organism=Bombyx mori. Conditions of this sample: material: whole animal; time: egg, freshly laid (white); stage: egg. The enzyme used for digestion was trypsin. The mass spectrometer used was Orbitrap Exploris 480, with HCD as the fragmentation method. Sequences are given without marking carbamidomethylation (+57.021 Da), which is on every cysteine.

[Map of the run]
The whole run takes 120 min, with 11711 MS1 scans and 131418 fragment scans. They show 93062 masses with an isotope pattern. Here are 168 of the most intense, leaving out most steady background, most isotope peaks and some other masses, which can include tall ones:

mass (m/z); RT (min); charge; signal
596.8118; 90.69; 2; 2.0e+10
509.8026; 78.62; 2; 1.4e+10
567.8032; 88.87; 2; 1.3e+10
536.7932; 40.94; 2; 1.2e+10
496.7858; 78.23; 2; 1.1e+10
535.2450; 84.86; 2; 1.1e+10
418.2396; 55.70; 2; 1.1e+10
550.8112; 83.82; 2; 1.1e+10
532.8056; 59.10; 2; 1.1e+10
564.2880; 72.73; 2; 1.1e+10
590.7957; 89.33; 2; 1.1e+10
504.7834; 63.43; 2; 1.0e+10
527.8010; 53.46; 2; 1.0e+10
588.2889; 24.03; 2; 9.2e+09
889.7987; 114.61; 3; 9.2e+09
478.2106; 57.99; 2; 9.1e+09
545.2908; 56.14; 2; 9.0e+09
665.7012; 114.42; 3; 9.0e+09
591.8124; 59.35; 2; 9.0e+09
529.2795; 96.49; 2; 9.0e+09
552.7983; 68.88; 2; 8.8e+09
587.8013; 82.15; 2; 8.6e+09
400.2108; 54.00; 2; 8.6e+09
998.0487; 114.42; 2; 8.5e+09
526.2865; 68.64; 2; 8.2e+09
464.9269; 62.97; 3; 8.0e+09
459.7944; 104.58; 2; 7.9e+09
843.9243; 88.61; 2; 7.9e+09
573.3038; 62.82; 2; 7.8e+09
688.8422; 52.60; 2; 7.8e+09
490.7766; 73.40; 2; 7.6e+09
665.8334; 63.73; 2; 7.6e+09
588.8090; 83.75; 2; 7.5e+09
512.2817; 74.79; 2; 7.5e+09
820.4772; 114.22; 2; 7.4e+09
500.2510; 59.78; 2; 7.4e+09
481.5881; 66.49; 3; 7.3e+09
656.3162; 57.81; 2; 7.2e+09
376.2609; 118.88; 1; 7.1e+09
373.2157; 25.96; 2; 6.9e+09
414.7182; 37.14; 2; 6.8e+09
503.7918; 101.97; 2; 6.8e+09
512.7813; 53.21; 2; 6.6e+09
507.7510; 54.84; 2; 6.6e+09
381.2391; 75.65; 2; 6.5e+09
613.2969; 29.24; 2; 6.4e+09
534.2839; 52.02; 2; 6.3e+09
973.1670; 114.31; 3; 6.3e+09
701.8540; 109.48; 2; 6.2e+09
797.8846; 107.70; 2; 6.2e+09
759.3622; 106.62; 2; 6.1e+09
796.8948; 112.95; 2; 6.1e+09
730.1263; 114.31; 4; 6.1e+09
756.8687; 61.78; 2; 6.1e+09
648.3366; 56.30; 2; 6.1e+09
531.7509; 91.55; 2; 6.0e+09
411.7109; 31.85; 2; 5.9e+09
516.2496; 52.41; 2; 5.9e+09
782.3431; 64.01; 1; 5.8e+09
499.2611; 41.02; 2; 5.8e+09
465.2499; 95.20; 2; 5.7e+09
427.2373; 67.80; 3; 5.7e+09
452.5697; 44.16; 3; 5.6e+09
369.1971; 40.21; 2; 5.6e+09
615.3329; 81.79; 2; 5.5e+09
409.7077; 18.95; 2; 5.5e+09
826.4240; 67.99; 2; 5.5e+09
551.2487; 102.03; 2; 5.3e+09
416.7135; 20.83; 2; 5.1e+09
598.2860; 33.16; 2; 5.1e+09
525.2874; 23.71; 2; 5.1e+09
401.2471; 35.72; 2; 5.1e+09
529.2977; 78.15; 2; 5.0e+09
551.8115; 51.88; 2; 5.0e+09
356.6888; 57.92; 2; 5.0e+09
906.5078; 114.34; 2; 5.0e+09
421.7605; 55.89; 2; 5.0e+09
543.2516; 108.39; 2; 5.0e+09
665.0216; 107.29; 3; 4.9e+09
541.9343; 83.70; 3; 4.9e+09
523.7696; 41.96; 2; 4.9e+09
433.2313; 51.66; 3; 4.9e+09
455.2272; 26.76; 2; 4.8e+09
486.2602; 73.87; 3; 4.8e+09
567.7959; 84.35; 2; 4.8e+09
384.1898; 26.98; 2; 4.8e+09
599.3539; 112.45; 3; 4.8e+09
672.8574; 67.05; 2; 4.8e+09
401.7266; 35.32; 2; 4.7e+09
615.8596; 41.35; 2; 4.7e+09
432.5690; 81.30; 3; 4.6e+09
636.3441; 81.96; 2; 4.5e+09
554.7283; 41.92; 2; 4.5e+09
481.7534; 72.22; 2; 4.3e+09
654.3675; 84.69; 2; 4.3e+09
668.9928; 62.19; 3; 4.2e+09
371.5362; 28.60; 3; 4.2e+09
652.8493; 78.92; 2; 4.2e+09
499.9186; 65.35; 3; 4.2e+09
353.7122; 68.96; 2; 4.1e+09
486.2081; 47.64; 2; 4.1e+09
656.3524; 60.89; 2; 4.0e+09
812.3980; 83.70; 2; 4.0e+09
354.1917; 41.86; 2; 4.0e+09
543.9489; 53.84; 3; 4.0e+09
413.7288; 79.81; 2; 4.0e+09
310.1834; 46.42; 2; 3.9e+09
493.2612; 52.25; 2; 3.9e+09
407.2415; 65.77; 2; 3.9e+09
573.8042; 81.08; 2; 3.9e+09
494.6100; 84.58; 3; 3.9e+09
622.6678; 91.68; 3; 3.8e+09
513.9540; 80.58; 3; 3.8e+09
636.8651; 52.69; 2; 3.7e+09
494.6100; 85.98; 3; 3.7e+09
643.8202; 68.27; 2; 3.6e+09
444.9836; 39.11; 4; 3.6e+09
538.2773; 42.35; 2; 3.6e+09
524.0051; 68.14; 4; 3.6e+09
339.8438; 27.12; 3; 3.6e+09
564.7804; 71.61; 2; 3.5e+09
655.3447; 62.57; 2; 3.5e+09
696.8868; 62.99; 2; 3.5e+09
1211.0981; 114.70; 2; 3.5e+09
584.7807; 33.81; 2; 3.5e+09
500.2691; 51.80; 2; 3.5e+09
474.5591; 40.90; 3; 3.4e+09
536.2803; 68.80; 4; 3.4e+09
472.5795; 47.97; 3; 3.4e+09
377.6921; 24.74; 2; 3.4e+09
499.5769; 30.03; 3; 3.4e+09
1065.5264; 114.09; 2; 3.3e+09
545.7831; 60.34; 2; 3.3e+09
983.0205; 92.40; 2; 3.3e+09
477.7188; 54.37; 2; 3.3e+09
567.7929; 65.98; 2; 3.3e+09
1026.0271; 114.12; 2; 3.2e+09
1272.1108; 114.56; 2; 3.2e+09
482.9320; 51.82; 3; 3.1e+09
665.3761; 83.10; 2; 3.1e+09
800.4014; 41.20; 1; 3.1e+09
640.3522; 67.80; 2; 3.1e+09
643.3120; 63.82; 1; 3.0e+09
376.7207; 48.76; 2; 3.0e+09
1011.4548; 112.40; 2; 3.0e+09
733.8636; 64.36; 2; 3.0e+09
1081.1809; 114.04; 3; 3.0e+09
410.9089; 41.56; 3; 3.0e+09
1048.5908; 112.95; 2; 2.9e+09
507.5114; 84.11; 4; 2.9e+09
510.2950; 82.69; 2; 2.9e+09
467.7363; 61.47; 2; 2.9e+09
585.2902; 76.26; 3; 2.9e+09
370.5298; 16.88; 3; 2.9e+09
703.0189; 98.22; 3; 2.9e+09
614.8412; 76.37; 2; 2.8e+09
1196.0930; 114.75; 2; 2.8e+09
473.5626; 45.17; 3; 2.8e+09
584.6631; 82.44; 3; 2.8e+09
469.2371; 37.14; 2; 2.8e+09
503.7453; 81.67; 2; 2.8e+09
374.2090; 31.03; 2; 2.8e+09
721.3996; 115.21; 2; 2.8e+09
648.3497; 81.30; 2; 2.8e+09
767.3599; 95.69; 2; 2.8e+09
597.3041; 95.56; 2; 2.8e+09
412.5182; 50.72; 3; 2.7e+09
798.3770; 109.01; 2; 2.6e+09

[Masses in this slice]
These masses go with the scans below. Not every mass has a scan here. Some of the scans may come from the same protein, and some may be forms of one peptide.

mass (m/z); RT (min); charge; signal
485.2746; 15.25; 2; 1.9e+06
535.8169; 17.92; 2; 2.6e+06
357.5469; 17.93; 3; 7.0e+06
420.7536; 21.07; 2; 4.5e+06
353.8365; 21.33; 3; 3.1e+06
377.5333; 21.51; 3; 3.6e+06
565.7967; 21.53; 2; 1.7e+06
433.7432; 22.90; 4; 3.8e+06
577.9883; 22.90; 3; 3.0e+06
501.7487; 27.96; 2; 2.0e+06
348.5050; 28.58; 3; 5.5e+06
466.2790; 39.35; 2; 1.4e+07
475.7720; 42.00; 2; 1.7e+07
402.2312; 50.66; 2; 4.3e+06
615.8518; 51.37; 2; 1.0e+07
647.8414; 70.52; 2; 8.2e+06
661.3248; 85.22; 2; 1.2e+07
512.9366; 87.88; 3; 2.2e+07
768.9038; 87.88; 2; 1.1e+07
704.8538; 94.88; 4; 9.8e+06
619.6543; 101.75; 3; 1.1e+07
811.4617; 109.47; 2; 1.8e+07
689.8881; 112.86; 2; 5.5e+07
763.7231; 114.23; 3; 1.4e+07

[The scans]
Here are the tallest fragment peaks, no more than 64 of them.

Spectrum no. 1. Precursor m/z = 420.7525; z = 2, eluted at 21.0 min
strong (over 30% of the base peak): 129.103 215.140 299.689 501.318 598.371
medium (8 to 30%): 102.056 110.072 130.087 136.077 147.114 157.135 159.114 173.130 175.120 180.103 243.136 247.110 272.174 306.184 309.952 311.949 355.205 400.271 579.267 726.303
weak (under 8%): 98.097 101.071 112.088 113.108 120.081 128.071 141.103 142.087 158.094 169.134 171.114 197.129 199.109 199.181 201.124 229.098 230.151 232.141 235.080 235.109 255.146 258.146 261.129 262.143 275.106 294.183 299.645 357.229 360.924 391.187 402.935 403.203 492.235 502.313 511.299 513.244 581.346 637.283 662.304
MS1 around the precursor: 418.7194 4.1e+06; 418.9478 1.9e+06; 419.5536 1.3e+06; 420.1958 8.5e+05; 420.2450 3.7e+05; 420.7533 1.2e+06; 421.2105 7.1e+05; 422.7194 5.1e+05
Peak assignments: {"y1 +R": 175.120, "y2 +P": 272.174, "y3 +K": 400.271, "y4 +T": 501.318, "y5 +P": 598.371, "y5(2+)": 299.689, "b2 +LE": 243.136, "y1-17": 158.094, "y2-17": 255.146, "y5-17": 581.346, "y6-18(2+)": 355.205, "a2": 215.140, "internal-PT-28": 171.114, "internal-PT": 199.109, "internal-TK": 230.151, "imm(E)": 102.056, "imm(R-17)": 112.088}
Top candidate: LEPTKPR
Confidence: fairly confident, 95%
Next best: none
Protein: Strictosidine synthase conserved region domain-containing protein (A0A8R2APC6)
Probably mixed in: IM(ox)STEDK (2+, m/z 420.20): y1 147.114, b2 261.129, y2 262.143, y3 391.187, y4 492.235, y5 579.267, y6 726.303

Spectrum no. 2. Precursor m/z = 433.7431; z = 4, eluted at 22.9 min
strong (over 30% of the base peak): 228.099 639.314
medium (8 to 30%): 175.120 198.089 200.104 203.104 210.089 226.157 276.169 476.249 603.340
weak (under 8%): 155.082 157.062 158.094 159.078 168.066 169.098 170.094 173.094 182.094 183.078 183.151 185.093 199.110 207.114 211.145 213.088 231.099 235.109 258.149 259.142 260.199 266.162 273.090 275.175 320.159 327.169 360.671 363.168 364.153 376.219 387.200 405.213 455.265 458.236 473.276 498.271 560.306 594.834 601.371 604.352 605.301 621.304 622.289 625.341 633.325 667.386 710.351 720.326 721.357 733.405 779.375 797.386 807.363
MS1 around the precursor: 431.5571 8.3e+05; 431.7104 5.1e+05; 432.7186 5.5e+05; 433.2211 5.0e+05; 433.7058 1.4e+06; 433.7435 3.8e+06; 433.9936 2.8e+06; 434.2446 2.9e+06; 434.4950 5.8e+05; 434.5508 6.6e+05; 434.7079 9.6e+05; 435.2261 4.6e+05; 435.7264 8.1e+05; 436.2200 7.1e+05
Peak assignments: {"y2 +QK": 275.175, "y3 +T": 376.219, "y4 +P": 473.276, "y5 +K": 601.371, "y8(2+) +EQH": 498.271, "y10(2+) +PI": 603.340, "y11(2+) +K": 667.386, "b2 +TE": 231.099, "y2-17": 258.149, "y4-18": 455.265, "y10-17(2+)": 594.834, "b2-18": 213.088, "a2": 203.104}
Top candidate: TEAPKPIEQHKPTQK
Confidence: fairly confident, 90%
Next best: none
Protein: Strictosidine synthase conserved region domain-containing protein (A0A8R2APC6)

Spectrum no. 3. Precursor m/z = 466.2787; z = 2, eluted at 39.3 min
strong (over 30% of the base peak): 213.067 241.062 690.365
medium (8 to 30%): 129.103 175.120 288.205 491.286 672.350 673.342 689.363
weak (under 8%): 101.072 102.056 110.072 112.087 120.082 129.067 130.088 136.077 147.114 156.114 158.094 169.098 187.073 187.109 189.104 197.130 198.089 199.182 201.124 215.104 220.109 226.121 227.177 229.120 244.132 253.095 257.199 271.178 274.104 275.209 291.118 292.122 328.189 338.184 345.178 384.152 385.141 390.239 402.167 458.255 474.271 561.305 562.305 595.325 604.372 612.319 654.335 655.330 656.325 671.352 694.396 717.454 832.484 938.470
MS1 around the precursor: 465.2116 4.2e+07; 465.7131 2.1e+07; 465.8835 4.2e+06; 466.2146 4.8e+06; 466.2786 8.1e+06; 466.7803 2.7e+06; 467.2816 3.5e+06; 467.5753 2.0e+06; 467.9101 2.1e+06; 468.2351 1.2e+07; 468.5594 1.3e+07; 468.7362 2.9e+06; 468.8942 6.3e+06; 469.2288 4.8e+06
Peak assignments: {"y1 +K": 147.114, "y2 +K": 275.209, "y3 +D": 390.239, "y4 +T": 491.286, "y5 +I": 604.372, "y6 +L": 717.454, "y7 +D": 832.484, "b2 +VD": 215.104, "b3 +L": 328.189, "y1-18": 129.103, "y1-17": 130.088, "y2-18": 257.199, "a2": 187.109}
Top candidate: VDLITDKK
Confidence: fairly confident, 90%
Next best: none
Protein: Strictosidine synthase conserved region domain-containing protein (A0A8R2APC6)

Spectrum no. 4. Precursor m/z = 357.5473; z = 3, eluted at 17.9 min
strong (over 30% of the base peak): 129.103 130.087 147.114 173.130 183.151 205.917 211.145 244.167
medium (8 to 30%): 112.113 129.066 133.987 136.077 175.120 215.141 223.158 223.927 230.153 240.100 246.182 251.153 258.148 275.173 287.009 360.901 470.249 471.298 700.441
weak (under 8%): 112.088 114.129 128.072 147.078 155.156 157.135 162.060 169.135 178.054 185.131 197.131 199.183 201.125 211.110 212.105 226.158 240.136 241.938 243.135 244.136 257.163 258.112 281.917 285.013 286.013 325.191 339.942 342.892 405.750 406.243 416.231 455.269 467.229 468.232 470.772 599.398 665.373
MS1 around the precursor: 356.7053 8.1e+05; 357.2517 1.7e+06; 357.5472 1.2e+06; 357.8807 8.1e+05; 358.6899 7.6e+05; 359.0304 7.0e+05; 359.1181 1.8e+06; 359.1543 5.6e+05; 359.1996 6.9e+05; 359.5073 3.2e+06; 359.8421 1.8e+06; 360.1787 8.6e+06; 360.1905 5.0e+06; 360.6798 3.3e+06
Peak assignments: {"y1 +K": 147.114, "y2 +Q": 275.173, "y4 +PV": 471.298, "y5 +K": 599.398, "y6 +T": 700.441, "b2 +IE": 243.135, "y1-18": 129.103, "y1-17": 130.087, "y2-18": 257.163, "y2-17": 258.148, "y7-18(2+)": 405.750, "y7-17(2+)": 406.243, "a2": 215.141, "internal-PVQ": 325.191}
Top candidate: IEQTKPVQK
Confidence: confident, 99%
Next best: none
Protein: Strictosidine synthase conserved region domain-containing protein (A0A8R2APC6)

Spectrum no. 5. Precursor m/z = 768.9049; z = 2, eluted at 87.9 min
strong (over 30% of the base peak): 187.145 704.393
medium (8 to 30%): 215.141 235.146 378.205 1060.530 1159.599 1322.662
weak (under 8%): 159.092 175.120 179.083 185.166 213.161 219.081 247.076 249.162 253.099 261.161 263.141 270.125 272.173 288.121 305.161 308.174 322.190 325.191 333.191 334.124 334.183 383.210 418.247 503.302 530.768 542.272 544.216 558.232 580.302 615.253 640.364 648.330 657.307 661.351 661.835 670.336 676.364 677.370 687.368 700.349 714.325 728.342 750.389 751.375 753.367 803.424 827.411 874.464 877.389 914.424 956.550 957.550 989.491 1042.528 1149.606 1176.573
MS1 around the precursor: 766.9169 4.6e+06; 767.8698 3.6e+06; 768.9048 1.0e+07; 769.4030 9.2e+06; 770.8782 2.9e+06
Peak assignments: {"y2 +WK": 333.191, "y4 +GI": 503.302, "y5 +H": 640.364, "y6 +Y": 803.424, "y7 +A": 874.464, "y8 +D": 989.491, "y9 +A": 1060.530, "y9(2+)": 530.768, "y10 +V": 1159.599, "y10(2+)": 580.302, "y11 +Y": 1322.662, "y11(2+)": 661.835, "b2 +TL": 215.141, "b3 +Y": 378.205, "y9-18": 1042.528, "a2": 187.145, "internal-YV-28": 235.146, "internal-YV": 263.141, "internal-HGI": 308.174, "imm(W)": 159.092}
Top candidate: TLYVADAYHGIWK
Confidence: fairly confident, 90%
Next best: none
Protein: Strictosidine synthase conserved region domain-containing protein (A0A8R2APC6)

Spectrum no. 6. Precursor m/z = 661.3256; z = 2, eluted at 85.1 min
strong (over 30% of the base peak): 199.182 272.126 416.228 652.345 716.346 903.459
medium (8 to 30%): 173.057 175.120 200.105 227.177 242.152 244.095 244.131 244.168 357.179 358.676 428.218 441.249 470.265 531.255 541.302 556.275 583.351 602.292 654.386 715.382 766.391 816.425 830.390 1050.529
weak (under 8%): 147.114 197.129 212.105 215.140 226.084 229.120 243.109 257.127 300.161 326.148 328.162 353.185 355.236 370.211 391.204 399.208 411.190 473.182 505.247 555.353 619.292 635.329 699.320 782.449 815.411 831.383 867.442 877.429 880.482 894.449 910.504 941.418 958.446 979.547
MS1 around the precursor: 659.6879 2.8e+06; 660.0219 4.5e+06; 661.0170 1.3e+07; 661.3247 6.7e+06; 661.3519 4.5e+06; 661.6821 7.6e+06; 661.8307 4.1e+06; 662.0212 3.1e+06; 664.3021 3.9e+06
Peak assignments: {"y1 +R": 175.120, "y4 +PSG": 416.228, "y5 +D": 531.255, "y6 +A": 602.292, "y7 +L": 715.382, "y8 +T": 816.425, "y9 +S": 903.459, "y10 +F": 1050.529, "b2 +DG": 173.057, "b3 +V": 272.126, "a3": 244.131}
Top candidate: DGVFSTLADPSGR
Confidence: confident, 99%
Next best: none
Protein: Strictosidine synthase conserved region domain-containing protein (A0A8R2APC6)
Probably mixed in: ILQDIAQQLQNPNNM(ox)PK (3+, m/z 661.01): y1 147.114, b2 227.177, y2 244.168, b3 355.236, y3 391.204, b4 470.265, y4 505.247, b5 583.351, y5 619.292, b6 654.386, y6 716.346, b7 782.449, y7 830.390, b8 910.504, y8 958.446

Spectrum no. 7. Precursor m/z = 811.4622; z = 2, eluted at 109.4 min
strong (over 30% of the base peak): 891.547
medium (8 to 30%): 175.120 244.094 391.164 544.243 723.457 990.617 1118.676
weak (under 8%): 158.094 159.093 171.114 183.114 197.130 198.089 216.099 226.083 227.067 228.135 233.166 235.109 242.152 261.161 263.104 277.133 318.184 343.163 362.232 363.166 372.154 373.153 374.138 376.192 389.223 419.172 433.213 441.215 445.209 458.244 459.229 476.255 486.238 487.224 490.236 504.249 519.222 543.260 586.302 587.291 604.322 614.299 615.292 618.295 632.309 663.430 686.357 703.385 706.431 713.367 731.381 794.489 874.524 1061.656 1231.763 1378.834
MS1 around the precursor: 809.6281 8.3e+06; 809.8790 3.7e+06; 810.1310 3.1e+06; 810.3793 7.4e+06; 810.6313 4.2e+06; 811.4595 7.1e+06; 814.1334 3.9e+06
Peak assignments: {"y1 +R": 175.120, "y6": 723.457, "y7 +A": 794.489, "y8 +P": 891.547, "y9 +V": 990.617, "y10 +A": 1061.656, "y11 +G": 1118.676, "y12 +I": 1231.763, "y13 +F": 1378.834, "b2 +QD": 244.094, "b3 +F": 391.164, "b4 +I": 504.249, "b6 +GA": 632.309, "b7 +V": 731.381, "y1-17": 158.094, "y6-17": 706.431, "y8-17": 874.524, "b2-18": 226.083, "b2-17": 227.067, "b3-18": 373.153, "b3-17": 374.138, "b4-18": 486.238, "b4-17": 487.224, "b5-18": 543.260, "b5-17": 544.243, "b6-18": 614.299, "b7-18": 713.367, "a2": 216.099, "a3": 363.166, "a4": 476.255, "a7": 703.385, "internal-IG": 171.114, "internal-VP": 197.130, "internal-GAV": 228.135, "internal-FI-28": 233.166, "internal-DF-28": 235.109, "internal-QL": 242.152, "internal-FI": 261.161, "internal-DF": 263.104, "internal-FIG": 318.184, "internal-DFI": 376.192, "internal-FIGA": 389.223, "internal-DFIG": 433.213}
Top candidate: QDFIGAVPAPPQLLR
Confidence: confident, 99%
Next best: none
Protein: Strictosidine synthase conserved region domain-containing protein (A0A8R2APC6)

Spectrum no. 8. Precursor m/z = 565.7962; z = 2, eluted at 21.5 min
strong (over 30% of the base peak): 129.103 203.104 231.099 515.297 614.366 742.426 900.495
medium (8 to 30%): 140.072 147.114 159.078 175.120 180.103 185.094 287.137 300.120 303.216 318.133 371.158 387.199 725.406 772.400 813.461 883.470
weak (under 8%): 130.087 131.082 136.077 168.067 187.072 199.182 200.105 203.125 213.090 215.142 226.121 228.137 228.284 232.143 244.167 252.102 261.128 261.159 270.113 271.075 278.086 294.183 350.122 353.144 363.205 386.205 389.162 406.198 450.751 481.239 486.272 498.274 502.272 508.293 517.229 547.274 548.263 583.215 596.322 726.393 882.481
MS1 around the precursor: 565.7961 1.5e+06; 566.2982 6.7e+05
Peak assignments: {"y1 +K": 147.114, "y2 +R": 303.216, "y4 +PD": 515.297, "y5 +V": 614.366, "y6 +Q": 742.426, "y7 +A": 813.461, "y8 +S": 900.495, "y8(2+)": 450.751, "b2 +TE": 231.099, "b3 +S": 318.133, "b5 +AQ": 517.229, "y1-18": 129.103, "y1-17": 130.087, "y4-17": 498.274, "y6-17": 725.406, "y6-17(2+)": 363.205, "y8-18": 882.481, "y8-17": 883.470, "b2-18": 213.090, "b3-18": 300.120, "b4-18": 371.158, "a2": 203.104, "internal-SA-28": 131.082, "internal-SA": 159.078, "internal-AQ": 200.105, "internal-QV": 228.137, "internal-SAQ": 287.137, "internal-SAQV": 386.205}
Top candidate: TESAQVPDRK
Confidence: confident, 99%
Next best: none
Protein: Strictosidine synthase conserved region domain-containing protein (A0A8R2APC6)

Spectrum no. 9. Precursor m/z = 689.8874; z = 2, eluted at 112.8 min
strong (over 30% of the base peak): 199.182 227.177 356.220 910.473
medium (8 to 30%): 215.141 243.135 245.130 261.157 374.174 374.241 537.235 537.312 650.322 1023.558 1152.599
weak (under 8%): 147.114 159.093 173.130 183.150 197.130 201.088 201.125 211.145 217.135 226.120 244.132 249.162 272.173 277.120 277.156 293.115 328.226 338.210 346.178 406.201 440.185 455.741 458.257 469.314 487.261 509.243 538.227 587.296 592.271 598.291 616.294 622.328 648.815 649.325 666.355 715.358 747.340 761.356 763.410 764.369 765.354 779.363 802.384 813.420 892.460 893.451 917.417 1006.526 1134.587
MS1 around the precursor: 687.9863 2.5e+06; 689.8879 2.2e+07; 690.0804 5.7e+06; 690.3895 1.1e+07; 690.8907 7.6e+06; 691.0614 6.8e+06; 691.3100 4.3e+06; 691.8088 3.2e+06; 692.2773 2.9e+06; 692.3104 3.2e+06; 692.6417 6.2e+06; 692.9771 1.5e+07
Peak assignments: {"y1 +K": 147.114, "y2 +N": 261.157, "y3 +L": 374.241, "y4 +Y": 537.312, "y5 +E": 666.355, "y6 +F": 813.420, "y7 +P": 910.473, "y7(2+)": 455.741, "y8 +L": 1023.558, "y9 +E": 1152.599, "b2 +LI": 227.177, "b3 +E": 356.220, "y2-17": 244.132, "y5-17": 649.325, "y7-18": 892.460, "y7-17": 893.451, "y8-17": 1006.526, "y9-18": 1134.587, "b3-18": 338.210, "a2": 199.182, "a3": 328.226, "internal-LP-28": 183.150, "internal-LP": 211.145, "internal-IE-28": 215.141, "internal-PF-28": 217.135, "internal-IE": 243.135, "internal-PF": 245.130, "internal-YL-28": 249.162, "internal-FE": 277.120, "internal-YL": 277.156, "internal-EY": 293.115, "internal-PFE": 374.174, "internal-EYL": 406.201, "internal-FEY": 440.185, "internal-ELPF": 487.261, "internal-PFEY": 537.235, "internal-PFEYL": 650.322, "internal-PFEYLN": 764.369}
Top candidate: LIELPFEYLNK
Confidence: confident, 99%
Next best: none
Protein: Strictosidine synthase conserved region domain-containing protein (A0A8R2APC6)
Probably mixed in: AEVYSHVHMELISVDQDSGAEWPR (4+, m/z 689.58): b2 201.088, y2 272.173, y3 458.257, y4 587.296, y6 715.358, y7 802.384, y8 917.417

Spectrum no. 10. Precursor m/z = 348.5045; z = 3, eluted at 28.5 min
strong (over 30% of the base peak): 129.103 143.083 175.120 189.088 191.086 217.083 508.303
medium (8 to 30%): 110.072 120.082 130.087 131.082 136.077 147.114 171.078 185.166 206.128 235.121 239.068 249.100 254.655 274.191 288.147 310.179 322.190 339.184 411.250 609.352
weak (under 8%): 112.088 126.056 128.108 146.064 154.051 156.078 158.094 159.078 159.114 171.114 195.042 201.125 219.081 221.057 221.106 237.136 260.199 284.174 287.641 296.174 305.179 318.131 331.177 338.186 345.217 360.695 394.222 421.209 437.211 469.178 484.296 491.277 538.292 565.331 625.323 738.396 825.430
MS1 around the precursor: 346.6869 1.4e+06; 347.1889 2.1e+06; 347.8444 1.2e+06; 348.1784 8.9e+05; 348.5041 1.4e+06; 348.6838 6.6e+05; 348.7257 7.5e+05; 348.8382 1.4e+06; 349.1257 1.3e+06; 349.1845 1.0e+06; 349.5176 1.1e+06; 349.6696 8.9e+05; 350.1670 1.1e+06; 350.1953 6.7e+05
Peak assignments: {"y1 +R": 175.120, "y2 +V": 274.191, "y3 +H": 411.250, "y3(2+)": 206.128, "y4 +P": 508.303, "y4(2+)": 254.655, "y5 +T": 609.352, "y5(2+)": 305.179, "y6 +E": 738.396, "y7 +S": 825.430, "b2 +SM": 219.081, "y1-17": 158.094, "y3-17": 394.222, "y4-17": 491.277, "y5-18(2+)": 296.174, "y6-18(2+)": 360.695, "a2": 191.086, "internal-SET": 318.131, "imm(H)": 110.072, "imm(R-17)": 112.088}
Top candidate: SMSETPHVR
Confidence: confident, 99%
Next best: none
Protein: Strictosidine synthase conserved region domain-containing protein (A0A8R2APC6)

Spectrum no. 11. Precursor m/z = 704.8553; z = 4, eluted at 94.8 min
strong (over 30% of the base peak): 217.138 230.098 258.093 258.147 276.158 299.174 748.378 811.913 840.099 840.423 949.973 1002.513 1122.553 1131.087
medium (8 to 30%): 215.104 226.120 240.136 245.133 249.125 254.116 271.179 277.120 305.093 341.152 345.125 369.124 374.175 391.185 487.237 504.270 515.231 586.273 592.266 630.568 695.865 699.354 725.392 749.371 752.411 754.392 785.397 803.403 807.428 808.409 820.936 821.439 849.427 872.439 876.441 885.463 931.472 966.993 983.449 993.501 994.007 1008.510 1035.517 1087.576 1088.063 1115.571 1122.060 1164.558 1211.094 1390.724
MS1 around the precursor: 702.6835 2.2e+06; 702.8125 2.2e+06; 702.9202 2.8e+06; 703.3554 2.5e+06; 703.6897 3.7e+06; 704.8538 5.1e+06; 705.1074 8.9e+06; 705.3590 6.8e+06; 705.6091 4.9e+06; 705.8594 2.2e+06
Peak assignments: {"y2 +EK": 276.158, "y3 +D": 391.185, "y4 +I": 504.270, "y7 +GFV": 807.428, "y12": 1390.724, "y12(2+)": 695.865, "y13(2+) +I": 752.411, "y14(2+) +H": 820.936, "y15(2+) +E": 885.463, "y16(2+) +Y": 966.993, "y17(2+) +A": 1002.513, "y19(2+) +GL": 1087.576, "y20(2+) +S": 1131.087, "y20(3+)": 754.392, "y21(2+) +C": 1211.094, "b3 +IGQ": 299.174, "y2-18": 258.147, "y4-17": 487.237, "y17-18(2+)": 993.501, "y17-17(2+)": 994.007, "y20-17(2+)": 1122.553, "a3": 271.179, "internal-QP": 226.120, "internal-PC-28": 230.098, "internal-PC": 258.093, "internal-CSG": 305.093, "internal-PCS": 345.125, "internal-PCSGL": 515.231, "internal-PCSGLA": 586.273, "y14(2+)+i": 821.439}
Top candidate: IGQPCSGLAYEHICGRPLGFVIDEK
Confidence: confident, 99%
Next best: none
Protein: Strictosidine synthase conserved region domain-containing protein (A0A8R2APC6)

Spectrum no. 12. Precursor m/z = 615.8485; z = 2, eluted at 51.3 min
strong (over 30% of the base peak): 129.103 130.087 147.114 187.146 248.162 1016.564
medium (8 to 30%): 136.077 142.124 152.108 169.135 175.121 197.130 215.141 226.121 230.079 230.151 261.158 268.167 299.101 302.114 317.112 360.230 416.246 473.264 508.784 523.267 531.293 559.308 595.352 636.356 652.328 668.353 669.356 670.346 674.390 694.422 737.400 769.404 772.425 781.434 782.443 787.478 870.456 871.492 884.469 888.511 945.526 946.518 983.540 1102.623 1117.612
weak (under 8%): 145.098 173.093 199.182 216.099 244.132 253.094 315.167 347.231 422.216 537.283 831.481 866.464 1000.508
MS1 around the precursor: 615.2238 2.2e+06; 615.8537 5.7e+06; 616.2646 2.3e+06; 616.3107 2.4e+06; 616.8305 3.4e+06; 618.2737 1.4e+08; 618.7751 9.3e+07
Peak assignments: {"y1 +K": 147.114, "y2 +T": 248.162, "y3 +V": 347.231, "y5 +TF": 595.352, "y6 +V": 694.422, "y7 +H": 831.481, "y7(2+)": 416.246, "y8 +G": 888.511, "y9 +G": 945.526, "y9(2+)": 473.264, "y10 +A": 1016.564, "y10(2+)": 508.784, "y11 +T": 1117.612, "y11(2+)": 559.308, "b2 +LT": 215.141, "b6": 537.283, "b7 +V": 636.356, "b8 +T": 737.400, "b9 +F": 884.469, "b10 +V": 983.540, "y1-18": 129.103, "y1-17": 130.087, "y2-18": 230.151, "b2-18": 197.130, "b3-18": 268.167, "b9-18": 866.464, "a2": 187.146, "internal-TA-28": 145.098, "internal-TA": 173.093}
Top candidate: LTAGGHVTFVTK
Confidence: confident, 99%
Next best: none
Protein: Strictosidine synthase conserved region domain-containing protein (A0A8R2APC6)
Probably mixed in: KSEVITNVVNK (2+, m/z 615.86): y2 261.158, y3 360.230, y6 674.390, b7 772.425, y7 787.478, b8 871.492, y10 1102.623

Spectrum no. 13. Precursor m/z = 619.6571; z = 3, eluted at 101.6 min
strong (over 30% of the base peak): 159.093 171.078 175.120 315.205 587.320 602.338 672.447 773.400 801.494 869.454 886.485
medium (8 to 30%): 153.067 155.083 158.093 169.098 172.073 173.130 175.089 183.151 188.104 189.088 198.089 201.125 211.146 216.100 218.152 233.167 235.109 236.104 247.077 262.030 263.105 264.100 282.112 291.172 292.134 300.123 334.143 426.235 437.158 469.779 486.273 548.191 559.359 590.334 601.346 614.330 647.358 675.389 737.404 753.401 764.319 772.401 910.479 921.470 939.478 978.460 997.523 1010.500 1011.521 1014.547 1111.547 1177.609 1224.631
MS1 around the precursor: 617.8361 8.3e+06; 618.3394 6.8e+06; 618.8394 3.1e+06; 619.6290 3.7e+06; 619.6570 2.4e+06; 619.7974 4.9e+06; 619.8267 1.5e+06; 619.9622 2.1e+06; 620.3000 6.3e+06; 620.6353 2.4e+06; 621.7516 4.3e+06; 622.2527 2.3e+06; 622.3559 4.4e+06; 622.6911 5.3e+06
Peak assignments: {"y1 +R": 175.120, "y5": 614.330, "y7 +GT": 772.401, "y8 +P": 869.454, "b2 +GN": 172.073, "y1-17": 158.093}
Top candidate: GNAEIFVSGLPGTPDNLR
Confidence: fairly confident, 90%
Next best: none
Protein: Strictosidine synthase conserved region domain-containing protein (A0A8R2APC6)

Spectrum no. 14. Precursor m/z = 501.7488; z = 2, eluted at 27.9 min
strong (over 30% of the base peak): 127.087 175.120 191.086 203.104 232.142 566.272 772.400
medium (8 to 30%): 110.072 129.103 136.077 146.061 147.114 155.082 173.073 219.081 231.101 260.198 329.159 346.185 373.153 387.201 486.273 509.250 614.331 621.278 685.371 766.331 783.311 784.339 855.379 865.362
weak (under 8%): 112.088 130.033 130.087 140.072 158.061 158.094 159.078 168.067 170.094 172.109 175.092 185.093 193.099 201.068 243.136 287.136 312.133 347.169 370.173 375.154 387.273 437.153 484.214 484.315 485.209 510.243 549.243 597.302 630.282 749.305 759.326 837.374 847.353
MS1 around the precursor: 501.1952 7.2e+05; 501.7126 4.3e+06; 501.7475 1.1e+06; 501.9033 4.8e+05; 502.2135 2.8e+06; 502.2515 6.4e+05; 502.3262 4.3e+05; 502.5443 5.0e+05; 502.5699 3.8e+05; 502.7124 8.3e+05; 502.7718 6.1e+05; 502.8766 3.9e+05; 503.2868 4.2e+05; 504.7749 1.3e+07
Compared with scan 8, this peptide measures about 128.09 Da lighter. The peaks in common include that scan's b2. Shifted by that mass: that scan's y2 to 175.120 (y1 here), y4 to 387.201 (y3 here), y5 to 486.273 (y4 here), y6 to 614.331 (y5 here), y7 to 685.371 (y6 here).
Peak assignments: {"y1 +R": 175.120, "y3 +PD": 387.201, "y4 +V": 486.273, "y5 +Q": 614.331, "y6 +A": 685.371, "y7 +S": 772.400, "b2 +TE": 231.101, "y1-17": 158.094, "y3-17": 370.173, "y5-17": 597.302, "a2": 203.104, "internal-SAQ": 287.136, "imm(R-17)": 112.088}
Top candidate: TESAQVPDR
Confidence: confident, 99%
Next best: none
Protein: Strictosidine synthase conserved region domain-containing protein (A0A8R2APC6)

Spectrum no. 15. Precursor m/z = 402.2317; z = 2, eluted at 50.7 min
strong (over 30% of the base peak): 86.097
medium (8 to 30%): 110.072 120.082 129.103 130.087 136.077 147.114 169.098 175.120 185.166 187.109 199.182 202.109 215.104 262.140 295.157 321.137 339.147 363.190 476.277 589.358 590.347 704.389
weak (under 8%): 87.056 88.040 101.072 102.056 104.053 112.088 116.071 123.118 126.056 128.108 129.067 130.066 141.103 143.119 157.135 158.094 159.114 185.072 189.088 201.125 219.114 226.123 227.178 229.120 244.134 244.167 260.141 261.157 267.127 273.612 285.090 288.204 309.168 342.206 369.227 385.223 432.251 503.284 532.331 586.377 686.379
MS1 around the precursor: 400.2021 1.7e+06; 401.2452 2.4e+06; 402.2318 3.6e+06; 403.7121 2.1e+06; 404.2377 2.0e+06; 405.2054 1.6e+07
Relative to scan 3, the neutral mass is about 128.09 Da lighter. Shared peaks include scan 3's b2 and y1. Shifted by that mass: that scan's y3 to 262.140 (y2 here), y4 to 363.190 (y3 here), y5 to 476.277 (y4 here), y6 to 589.358 (y5 here), y7 to 704.389 (y6 here).
Peak assignments: {"y1 +K": 147.114, "y2 +D": 262.140, "y3 +T": 363.190, "y4 +I": 476.277, "y5 +L": 589.358, "y6 +D": 704.389, "b2 +VD": 215.104, "y1-18": 129.103, "y1-17": 130.087, "y2-18": 244.134, "y6-18": 686.379, "a2": 187.109, "internal-LI-28": 199.182, "internal-DL-28": 201.125, "internal-LI": 227.178, "internal-DL": 229.120, "internal-DLI": 342.206, "imm(L/I)": 86.097, "imm(D)": 88.040}
Top candidate: VDLITDK
Confidence: confident, 99%
Next best: none
Protein: Strictosidine synthase conserved region domain-containing protein (A0A8R2APC6)

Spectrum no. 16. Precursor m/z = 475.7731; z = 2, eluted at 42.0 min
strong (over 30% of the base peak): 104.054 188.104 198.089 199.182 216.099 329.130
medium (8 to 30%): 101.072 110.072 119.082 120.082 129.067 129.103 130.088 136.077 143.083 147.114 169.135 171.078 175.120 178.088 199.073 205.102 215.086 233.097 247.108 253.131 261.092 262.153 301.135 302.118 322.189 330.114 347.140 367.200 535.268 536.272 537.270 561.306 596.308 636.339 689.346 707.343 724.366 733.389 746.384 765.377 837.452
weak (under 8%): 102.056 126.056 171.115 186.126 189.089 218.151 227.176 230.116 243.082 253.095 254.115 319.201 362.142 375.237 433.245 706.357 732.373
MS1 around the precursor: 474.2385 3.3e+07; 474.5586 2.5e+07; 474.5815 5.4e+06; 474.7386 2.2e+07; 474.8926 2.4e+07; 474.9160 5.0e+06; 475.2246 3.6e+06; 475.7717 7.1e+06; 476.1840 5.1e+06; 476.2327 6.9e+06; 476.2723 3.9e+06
Peak assignments: {"y1 +K": 147.114, "y2 +A": 218.151, "y3 +T": 319.201, "y4 +N": 433.245, "y5 +Y": 596.308, "y6 +Q": 724.366, "y7 +L": 837.452, "b2 +LL": 227.176, "b6": 733.389, "y1-18": 129.103, "y1-17": 130.088, "y6-18": 706.357, "y6-17": 707.343, "a2": 199.182, "imm(Q)": 101.072, "imm(Y)": 136.077}
Top candidate: LLQYNTAK
Confidence: confident, 99%
Next best: none
Protein: Strictosidine synthase conserved region domain-containing protein (A0A8R2APC6)

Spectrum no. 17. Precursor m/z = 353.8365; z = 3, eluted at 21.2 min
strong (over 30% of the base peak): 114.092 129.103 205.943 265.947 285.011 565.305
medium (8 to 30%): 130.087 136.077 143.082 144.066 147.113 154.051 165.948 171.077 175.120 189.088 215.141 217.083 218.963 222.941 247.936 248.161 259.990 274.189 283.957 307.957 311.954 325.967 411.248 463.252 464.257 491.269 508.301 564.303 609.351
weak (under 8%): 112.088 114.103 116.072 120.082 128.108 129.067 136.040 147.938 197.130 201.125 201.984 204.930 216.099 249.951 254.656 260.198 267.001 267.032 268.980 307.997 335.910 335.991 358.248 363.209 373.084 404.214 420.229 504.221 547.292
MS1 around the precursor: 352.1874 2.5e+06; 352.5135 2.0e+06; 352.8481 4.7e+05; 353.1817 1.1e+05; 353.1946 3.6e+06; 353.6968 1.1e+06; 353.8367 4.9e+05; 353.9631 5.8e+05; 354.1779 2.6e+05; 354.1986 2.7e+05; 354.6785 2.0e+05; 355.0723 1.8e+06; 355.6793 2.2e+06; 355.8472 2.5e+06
Against scan 10, this peptide measures about 16.00 Da heavier. Shared peaks include that scan's y1, y2, y3, y4, y4(2+) and y5.
Peak assignments: {"y1 +R": 175.120, "y2 +V": 274.189, "y3 +H": 411.248, "y4 +P": 508.301, "y4(2+)": 254.656, "y5 +T": 609.351, "y7-18(2+)": 404.214, "b2-64": 171.077, "imm(R-17)": 112.088}
Top candidate: SM(ox)SETPHVR
Confidence: fairly confident, 90%
Next best: none
Protein: Strictosidine synthase conserved region domain-containing protein (A0A8R2APC6)

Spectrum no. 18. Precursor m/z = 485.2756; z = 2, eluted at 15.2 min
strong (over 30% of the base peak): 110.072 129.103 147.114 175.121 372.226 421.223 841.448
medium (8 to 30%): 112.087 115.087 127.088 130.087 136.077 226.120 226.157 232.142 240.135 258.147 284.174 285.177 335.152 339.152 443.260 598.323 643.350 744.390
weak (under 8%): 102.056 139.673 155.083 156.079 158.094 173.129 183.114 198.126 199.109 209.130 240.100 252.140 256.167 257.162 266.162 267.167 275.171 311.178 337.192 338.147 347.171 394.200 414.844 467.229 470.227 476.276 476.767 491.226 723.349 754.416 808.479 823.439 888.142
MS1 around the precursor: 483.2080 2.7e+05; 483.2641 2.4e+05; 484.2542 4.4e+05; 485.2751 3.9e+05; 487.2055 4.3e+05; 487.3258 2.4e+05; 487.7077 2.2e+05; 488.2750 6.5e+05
Peak assignments: {"y1 +K": 147.114, "y2 +Q": 275.171, "y3 +P": 372.226, "y4 +A": 443.260, "y6 +AE": 643.350, "y7 +T": 744.390, "y8 +P": 841.448, "y8(2+)": 421.223, "b2 +KP": 226.157, "b6": 598.323, "b8 +PQ": 823.439, "y1-18": 129.103, "y1-17": 130.087, "y2-18": 257.162, "y2-17": 258.147, "b2-17": 209.130, "p-18(2+)": 476.276, "p-17(2+)": 476.767, "internal-PQ-28": 198.126, "internal-PT": 199.109, "internal-PQ": 226.120, "internal-PTAEA": 470.227, "imm(E)": 102.056}
Top candidate: KPTAEAPQK
Confidence: confident, 99%
Next best: none
Protein: Strictosidine synthase conserved region domain-containing protein (A0A8R2APC6)

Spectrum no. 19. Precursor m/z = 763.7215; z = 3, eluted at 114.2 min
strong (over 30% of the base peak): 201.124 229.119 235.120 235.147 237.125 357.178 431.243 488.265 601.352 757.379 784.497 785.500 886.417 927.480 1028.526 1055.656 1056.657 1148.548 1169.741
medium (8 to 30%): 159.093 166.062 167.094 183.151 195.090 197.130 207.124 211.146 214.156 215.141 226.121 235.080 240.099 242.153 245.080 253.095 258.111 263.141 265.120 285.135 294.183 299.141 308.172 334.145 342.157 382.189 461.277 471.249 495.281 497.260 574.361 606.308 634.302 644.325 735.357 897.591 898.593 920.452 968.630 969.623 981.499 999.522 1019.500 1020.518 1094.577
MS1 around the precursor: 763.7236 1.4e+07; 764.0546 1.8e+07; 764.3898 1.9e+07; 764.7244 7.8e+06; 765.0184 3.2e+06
Peak assignments: {"y2 +FK": 294.183, "y3 +H": 431.243, "y4 +G": 488.265, "y5 +I": 601.352, "y7 +YY": 927.480, "y8 +T": 1028.526, "b2 +VY": 263.141, "b4 +PH": 497.260, "b5 +F": 644.325, "b8 +LFD": 1019.500, "b9 +E": 1148.548, "a2": 235.147, "internal-IGH": 308.172, "internal-GHF": 342.157, "internal-PHF": 382.189}
Top candidate: VYPHFLFDEITYYIGHFK
Confidence: confident, 99%
Next best: none
Protein: Strictosidine synthase conserved region domain-containing protein (A0A8R2APC6)

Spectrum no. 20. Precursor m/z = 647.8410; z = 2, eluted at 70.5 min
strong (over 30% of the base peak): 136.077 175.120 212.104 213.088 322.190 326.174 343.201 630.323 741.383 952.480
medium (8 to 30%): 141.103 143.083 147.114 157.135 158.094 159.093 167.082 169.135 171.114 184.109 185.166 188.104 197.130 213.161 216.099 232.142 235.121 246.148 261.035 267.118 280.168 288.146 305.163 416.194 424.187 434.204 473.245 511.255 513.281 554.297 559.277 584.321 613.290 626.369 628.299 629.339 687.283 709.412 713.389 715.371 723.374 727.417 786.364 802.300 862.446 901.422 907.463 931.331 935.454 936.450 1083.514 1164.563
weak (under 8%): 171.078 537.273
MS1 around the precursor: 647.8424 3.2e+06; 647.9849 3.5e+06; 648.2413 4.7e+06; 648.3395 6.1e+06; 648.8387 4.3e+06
Peak assignments: {"y2 +NL": 246.148, "y3 +P": 343.201, "y5 +PN": 554.297, "b6": 628.299, "b7 +I": 741.383, "b9 +PN": 952.480, "y3-17": 326.174, "y5-17": 537.273, "b7-18": 723.374, "b9-17": 935.454, "a7": 713.389}
Top candidate: KDGPTEIPNPNL
Confidence: leaning, 75%
Next best: none
Protein: Strictosidine synthase conserved region domain-containing protein (A0A8R2APC6), if the peptide is right

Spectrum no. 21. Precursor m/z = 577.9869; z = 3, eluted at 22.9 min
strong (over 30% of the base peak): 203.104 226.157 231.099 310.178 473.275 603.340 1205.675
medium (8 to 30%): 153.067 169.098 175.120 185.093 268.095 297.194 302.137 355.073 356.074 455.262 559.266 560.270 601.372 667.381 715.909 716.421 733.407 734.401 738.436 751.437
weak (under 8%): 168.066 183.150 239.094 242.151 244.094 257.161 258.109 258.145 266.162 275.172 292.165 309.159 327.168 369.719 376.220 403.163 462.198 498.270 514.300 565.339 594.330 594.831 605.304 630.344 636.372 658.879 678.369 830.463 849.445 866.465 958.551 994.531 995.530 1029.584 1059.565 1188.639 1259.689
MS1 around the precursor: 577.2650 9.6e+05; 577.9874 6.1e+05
Same neutral mass as scan 2, at another charge and at about the same time. Recurring here: that scan's b2, y2, y3, y4, y5, y8(2+), y10(2+) and y11(2+).
Peak assignments: {"y2 +QK": 275.172, "y3 +T": 376.220, "y4 +P": 473.275, "y5 +K": 601.372, "y6 +H": 738.436, "y6(2+)": 369.719, "y8 +EQ": 995.530, "y8(2+)": 498.270, "y10 +PI": 1205.675, "y10(2+)": 603.340, "y11(2+) +K": 667.381, "y12(2+) +P": 715.909, "y13(2+) +A": 751.437, "b2 +TE": 231.099, "b3 +A": 302.137, "b8": 866.465, "b9 +Q": 994.531, "b11 +HK": 1259.689, "b11(2+)": 630.344, "y2-18": 257.161, "y2-17": 258.145, "y4-18": 455.262, "y10-17": 1188.639, "y10-18(2+)": 594.330, "y10-17(2+)": 594.831, "y11-17(2+)": 658.879, "b8-17": 849.445, "a2": 203.104, "internal-AP": 169.098, "internal-PK": 226.157, "internal-EQ": 258.109, "internal-HK": 266.162, "internal-APK": 297.194, "internal-PTQ-18": 309.159, "internal-PTQ": 327.168, "internal-PKPIE": 565.339, "internal-PIEQH": 605.304, "internal-PIEQHK": 733.407}
Top candidate: TEAPKPIEQHKPTQK
Confidence: confident, 99%
Next best: none
Protein: Strictosidine synthase conserved region domain-containing protein (A0A8R2APC6)

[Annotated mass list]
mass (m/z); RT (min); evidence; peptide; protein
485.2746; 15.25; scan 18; KPTAEAPQK; Strictosidine synthase conserved region domain-containing protein (A0A8R2APC6)
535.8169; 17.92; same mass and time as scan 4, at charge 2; IEQTKPVQK; Strictosidine synthase conserved region domain-containing protein (A0A8R2APC6)
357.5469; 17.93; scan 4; IEQTKPVQK; Strictosidine synthase conserved region domain-containing protein (A0A8R2APC6)
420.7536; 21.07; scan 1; LEPTKPR; Strictosidine synthase conserved region domain-containing protein (A0A8R2APC6)
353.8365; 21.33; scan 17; SM(ox)SETPHVR; Strictosidine synthase conserved region domain-containing protein (A0A8R2APC6)
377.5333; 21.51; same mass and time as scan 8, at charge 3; TESAQVPDRK; Strictosidine synthase conserved region domain-containing protein (A0A8R2APC6)
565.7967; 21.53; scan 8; TESAQVPDRK; Strictosidine synthase conserved region domain-containing protein (A0A8R2APC6)
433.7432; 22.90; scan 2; TEAPKPIEQHKPTQK; Strictosidine synthase conserved region domain-containing protein (A0A8R2APC6)
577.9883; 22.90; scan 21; TEAPKPIEQHKPTQK; Strictosidine synthase conserved region domain-containing protein (A0A8R2APC6)
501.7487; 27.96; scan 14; TESAQVPDR; Strictosidine synthase conserved region domain-containing protein (A0A8R2APC6)
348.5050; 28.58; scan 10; SMSETPHVR; Strictosidine synthase conserved region domain-containing protein (A0A8R2APC6)
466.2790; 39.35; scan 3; VDLITDKK; Strictosidine synthase conserved region domain-containing protein (A0A8R2APC6)
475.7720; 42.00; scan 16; LLQYNTAK; Strictosidine synthase conserved region domain-containing protein (A0A8R2APC6)
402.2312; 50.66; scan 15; VDLITDK; Strictosidine synthase conserved region domain-containing protein (A0A8R2APC6)
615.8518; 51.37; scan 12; LTAGGHVTFVTK; Strictosidine synthase conserved region domain-containing protein (A0A8R2APC6)
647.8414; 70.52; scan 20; KDGPTEIPNPNL (uncertain); Strictosidine synthase conserved region domain-containing protein (A0A8R2APC6), if the peptide is right
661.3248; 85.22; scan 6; DGVFSTLADPSGR; Strictosidine synthase conserved region domain-containing protein (A0A8R2APC6)
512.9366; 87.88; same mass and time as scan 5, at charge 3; TLYVADAYHGIWK; Strictosidine synthase conserved region domain-containing protein (A0A8R2APC6)
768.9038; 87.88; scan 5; TLYVADAYHGIWK; Strictosidine synthase conserved region domain-containing protein (A0A8R2APC6)
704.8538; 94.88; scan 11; IGQPCSGLAYEHICGRPLGFVIDEK; Strictosidine synthase conserved region domain-containing protein (A0A8R2APC6)
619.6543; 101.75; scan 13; GNAEIFVSGLPGTPDNLR; Strictosidine synthase conserved region domain-containing protein (A0A8R2APC6)
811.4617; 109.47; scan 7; QDFIGAVPAPPQLLR; Strictosidine synthase conserved region domain-containing protein (A0A8R2APC6)
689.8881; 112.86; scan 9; LIELPFEYLNK; Strictosidine synthase conserved region domain-containing protein (A0A8R2APC6)
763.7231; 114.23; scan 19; VYPHFLFDEITYYIGHFK; Strictosidine synthase conserved region domain-containing protein (A0A8R2APC6)

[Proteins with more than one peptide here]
- Scans 1, 2, 3, 4, 5, 6, 7, 8, 9, 10, 11, 12, 13, 14, 15, 16, 17, 18, 19 and 21: 18 peptides of Strictosidine synthase conserved region domain-containing protein (A0A8R2APC6). These scans cover residues 43-49, 95-131, 134-154, 196-216, 262-279, 305-313, 322-350, 403-417, 435-443, 454-468, 473-481 and 640-649 of its 705 residues. Scan 20 may belong here too.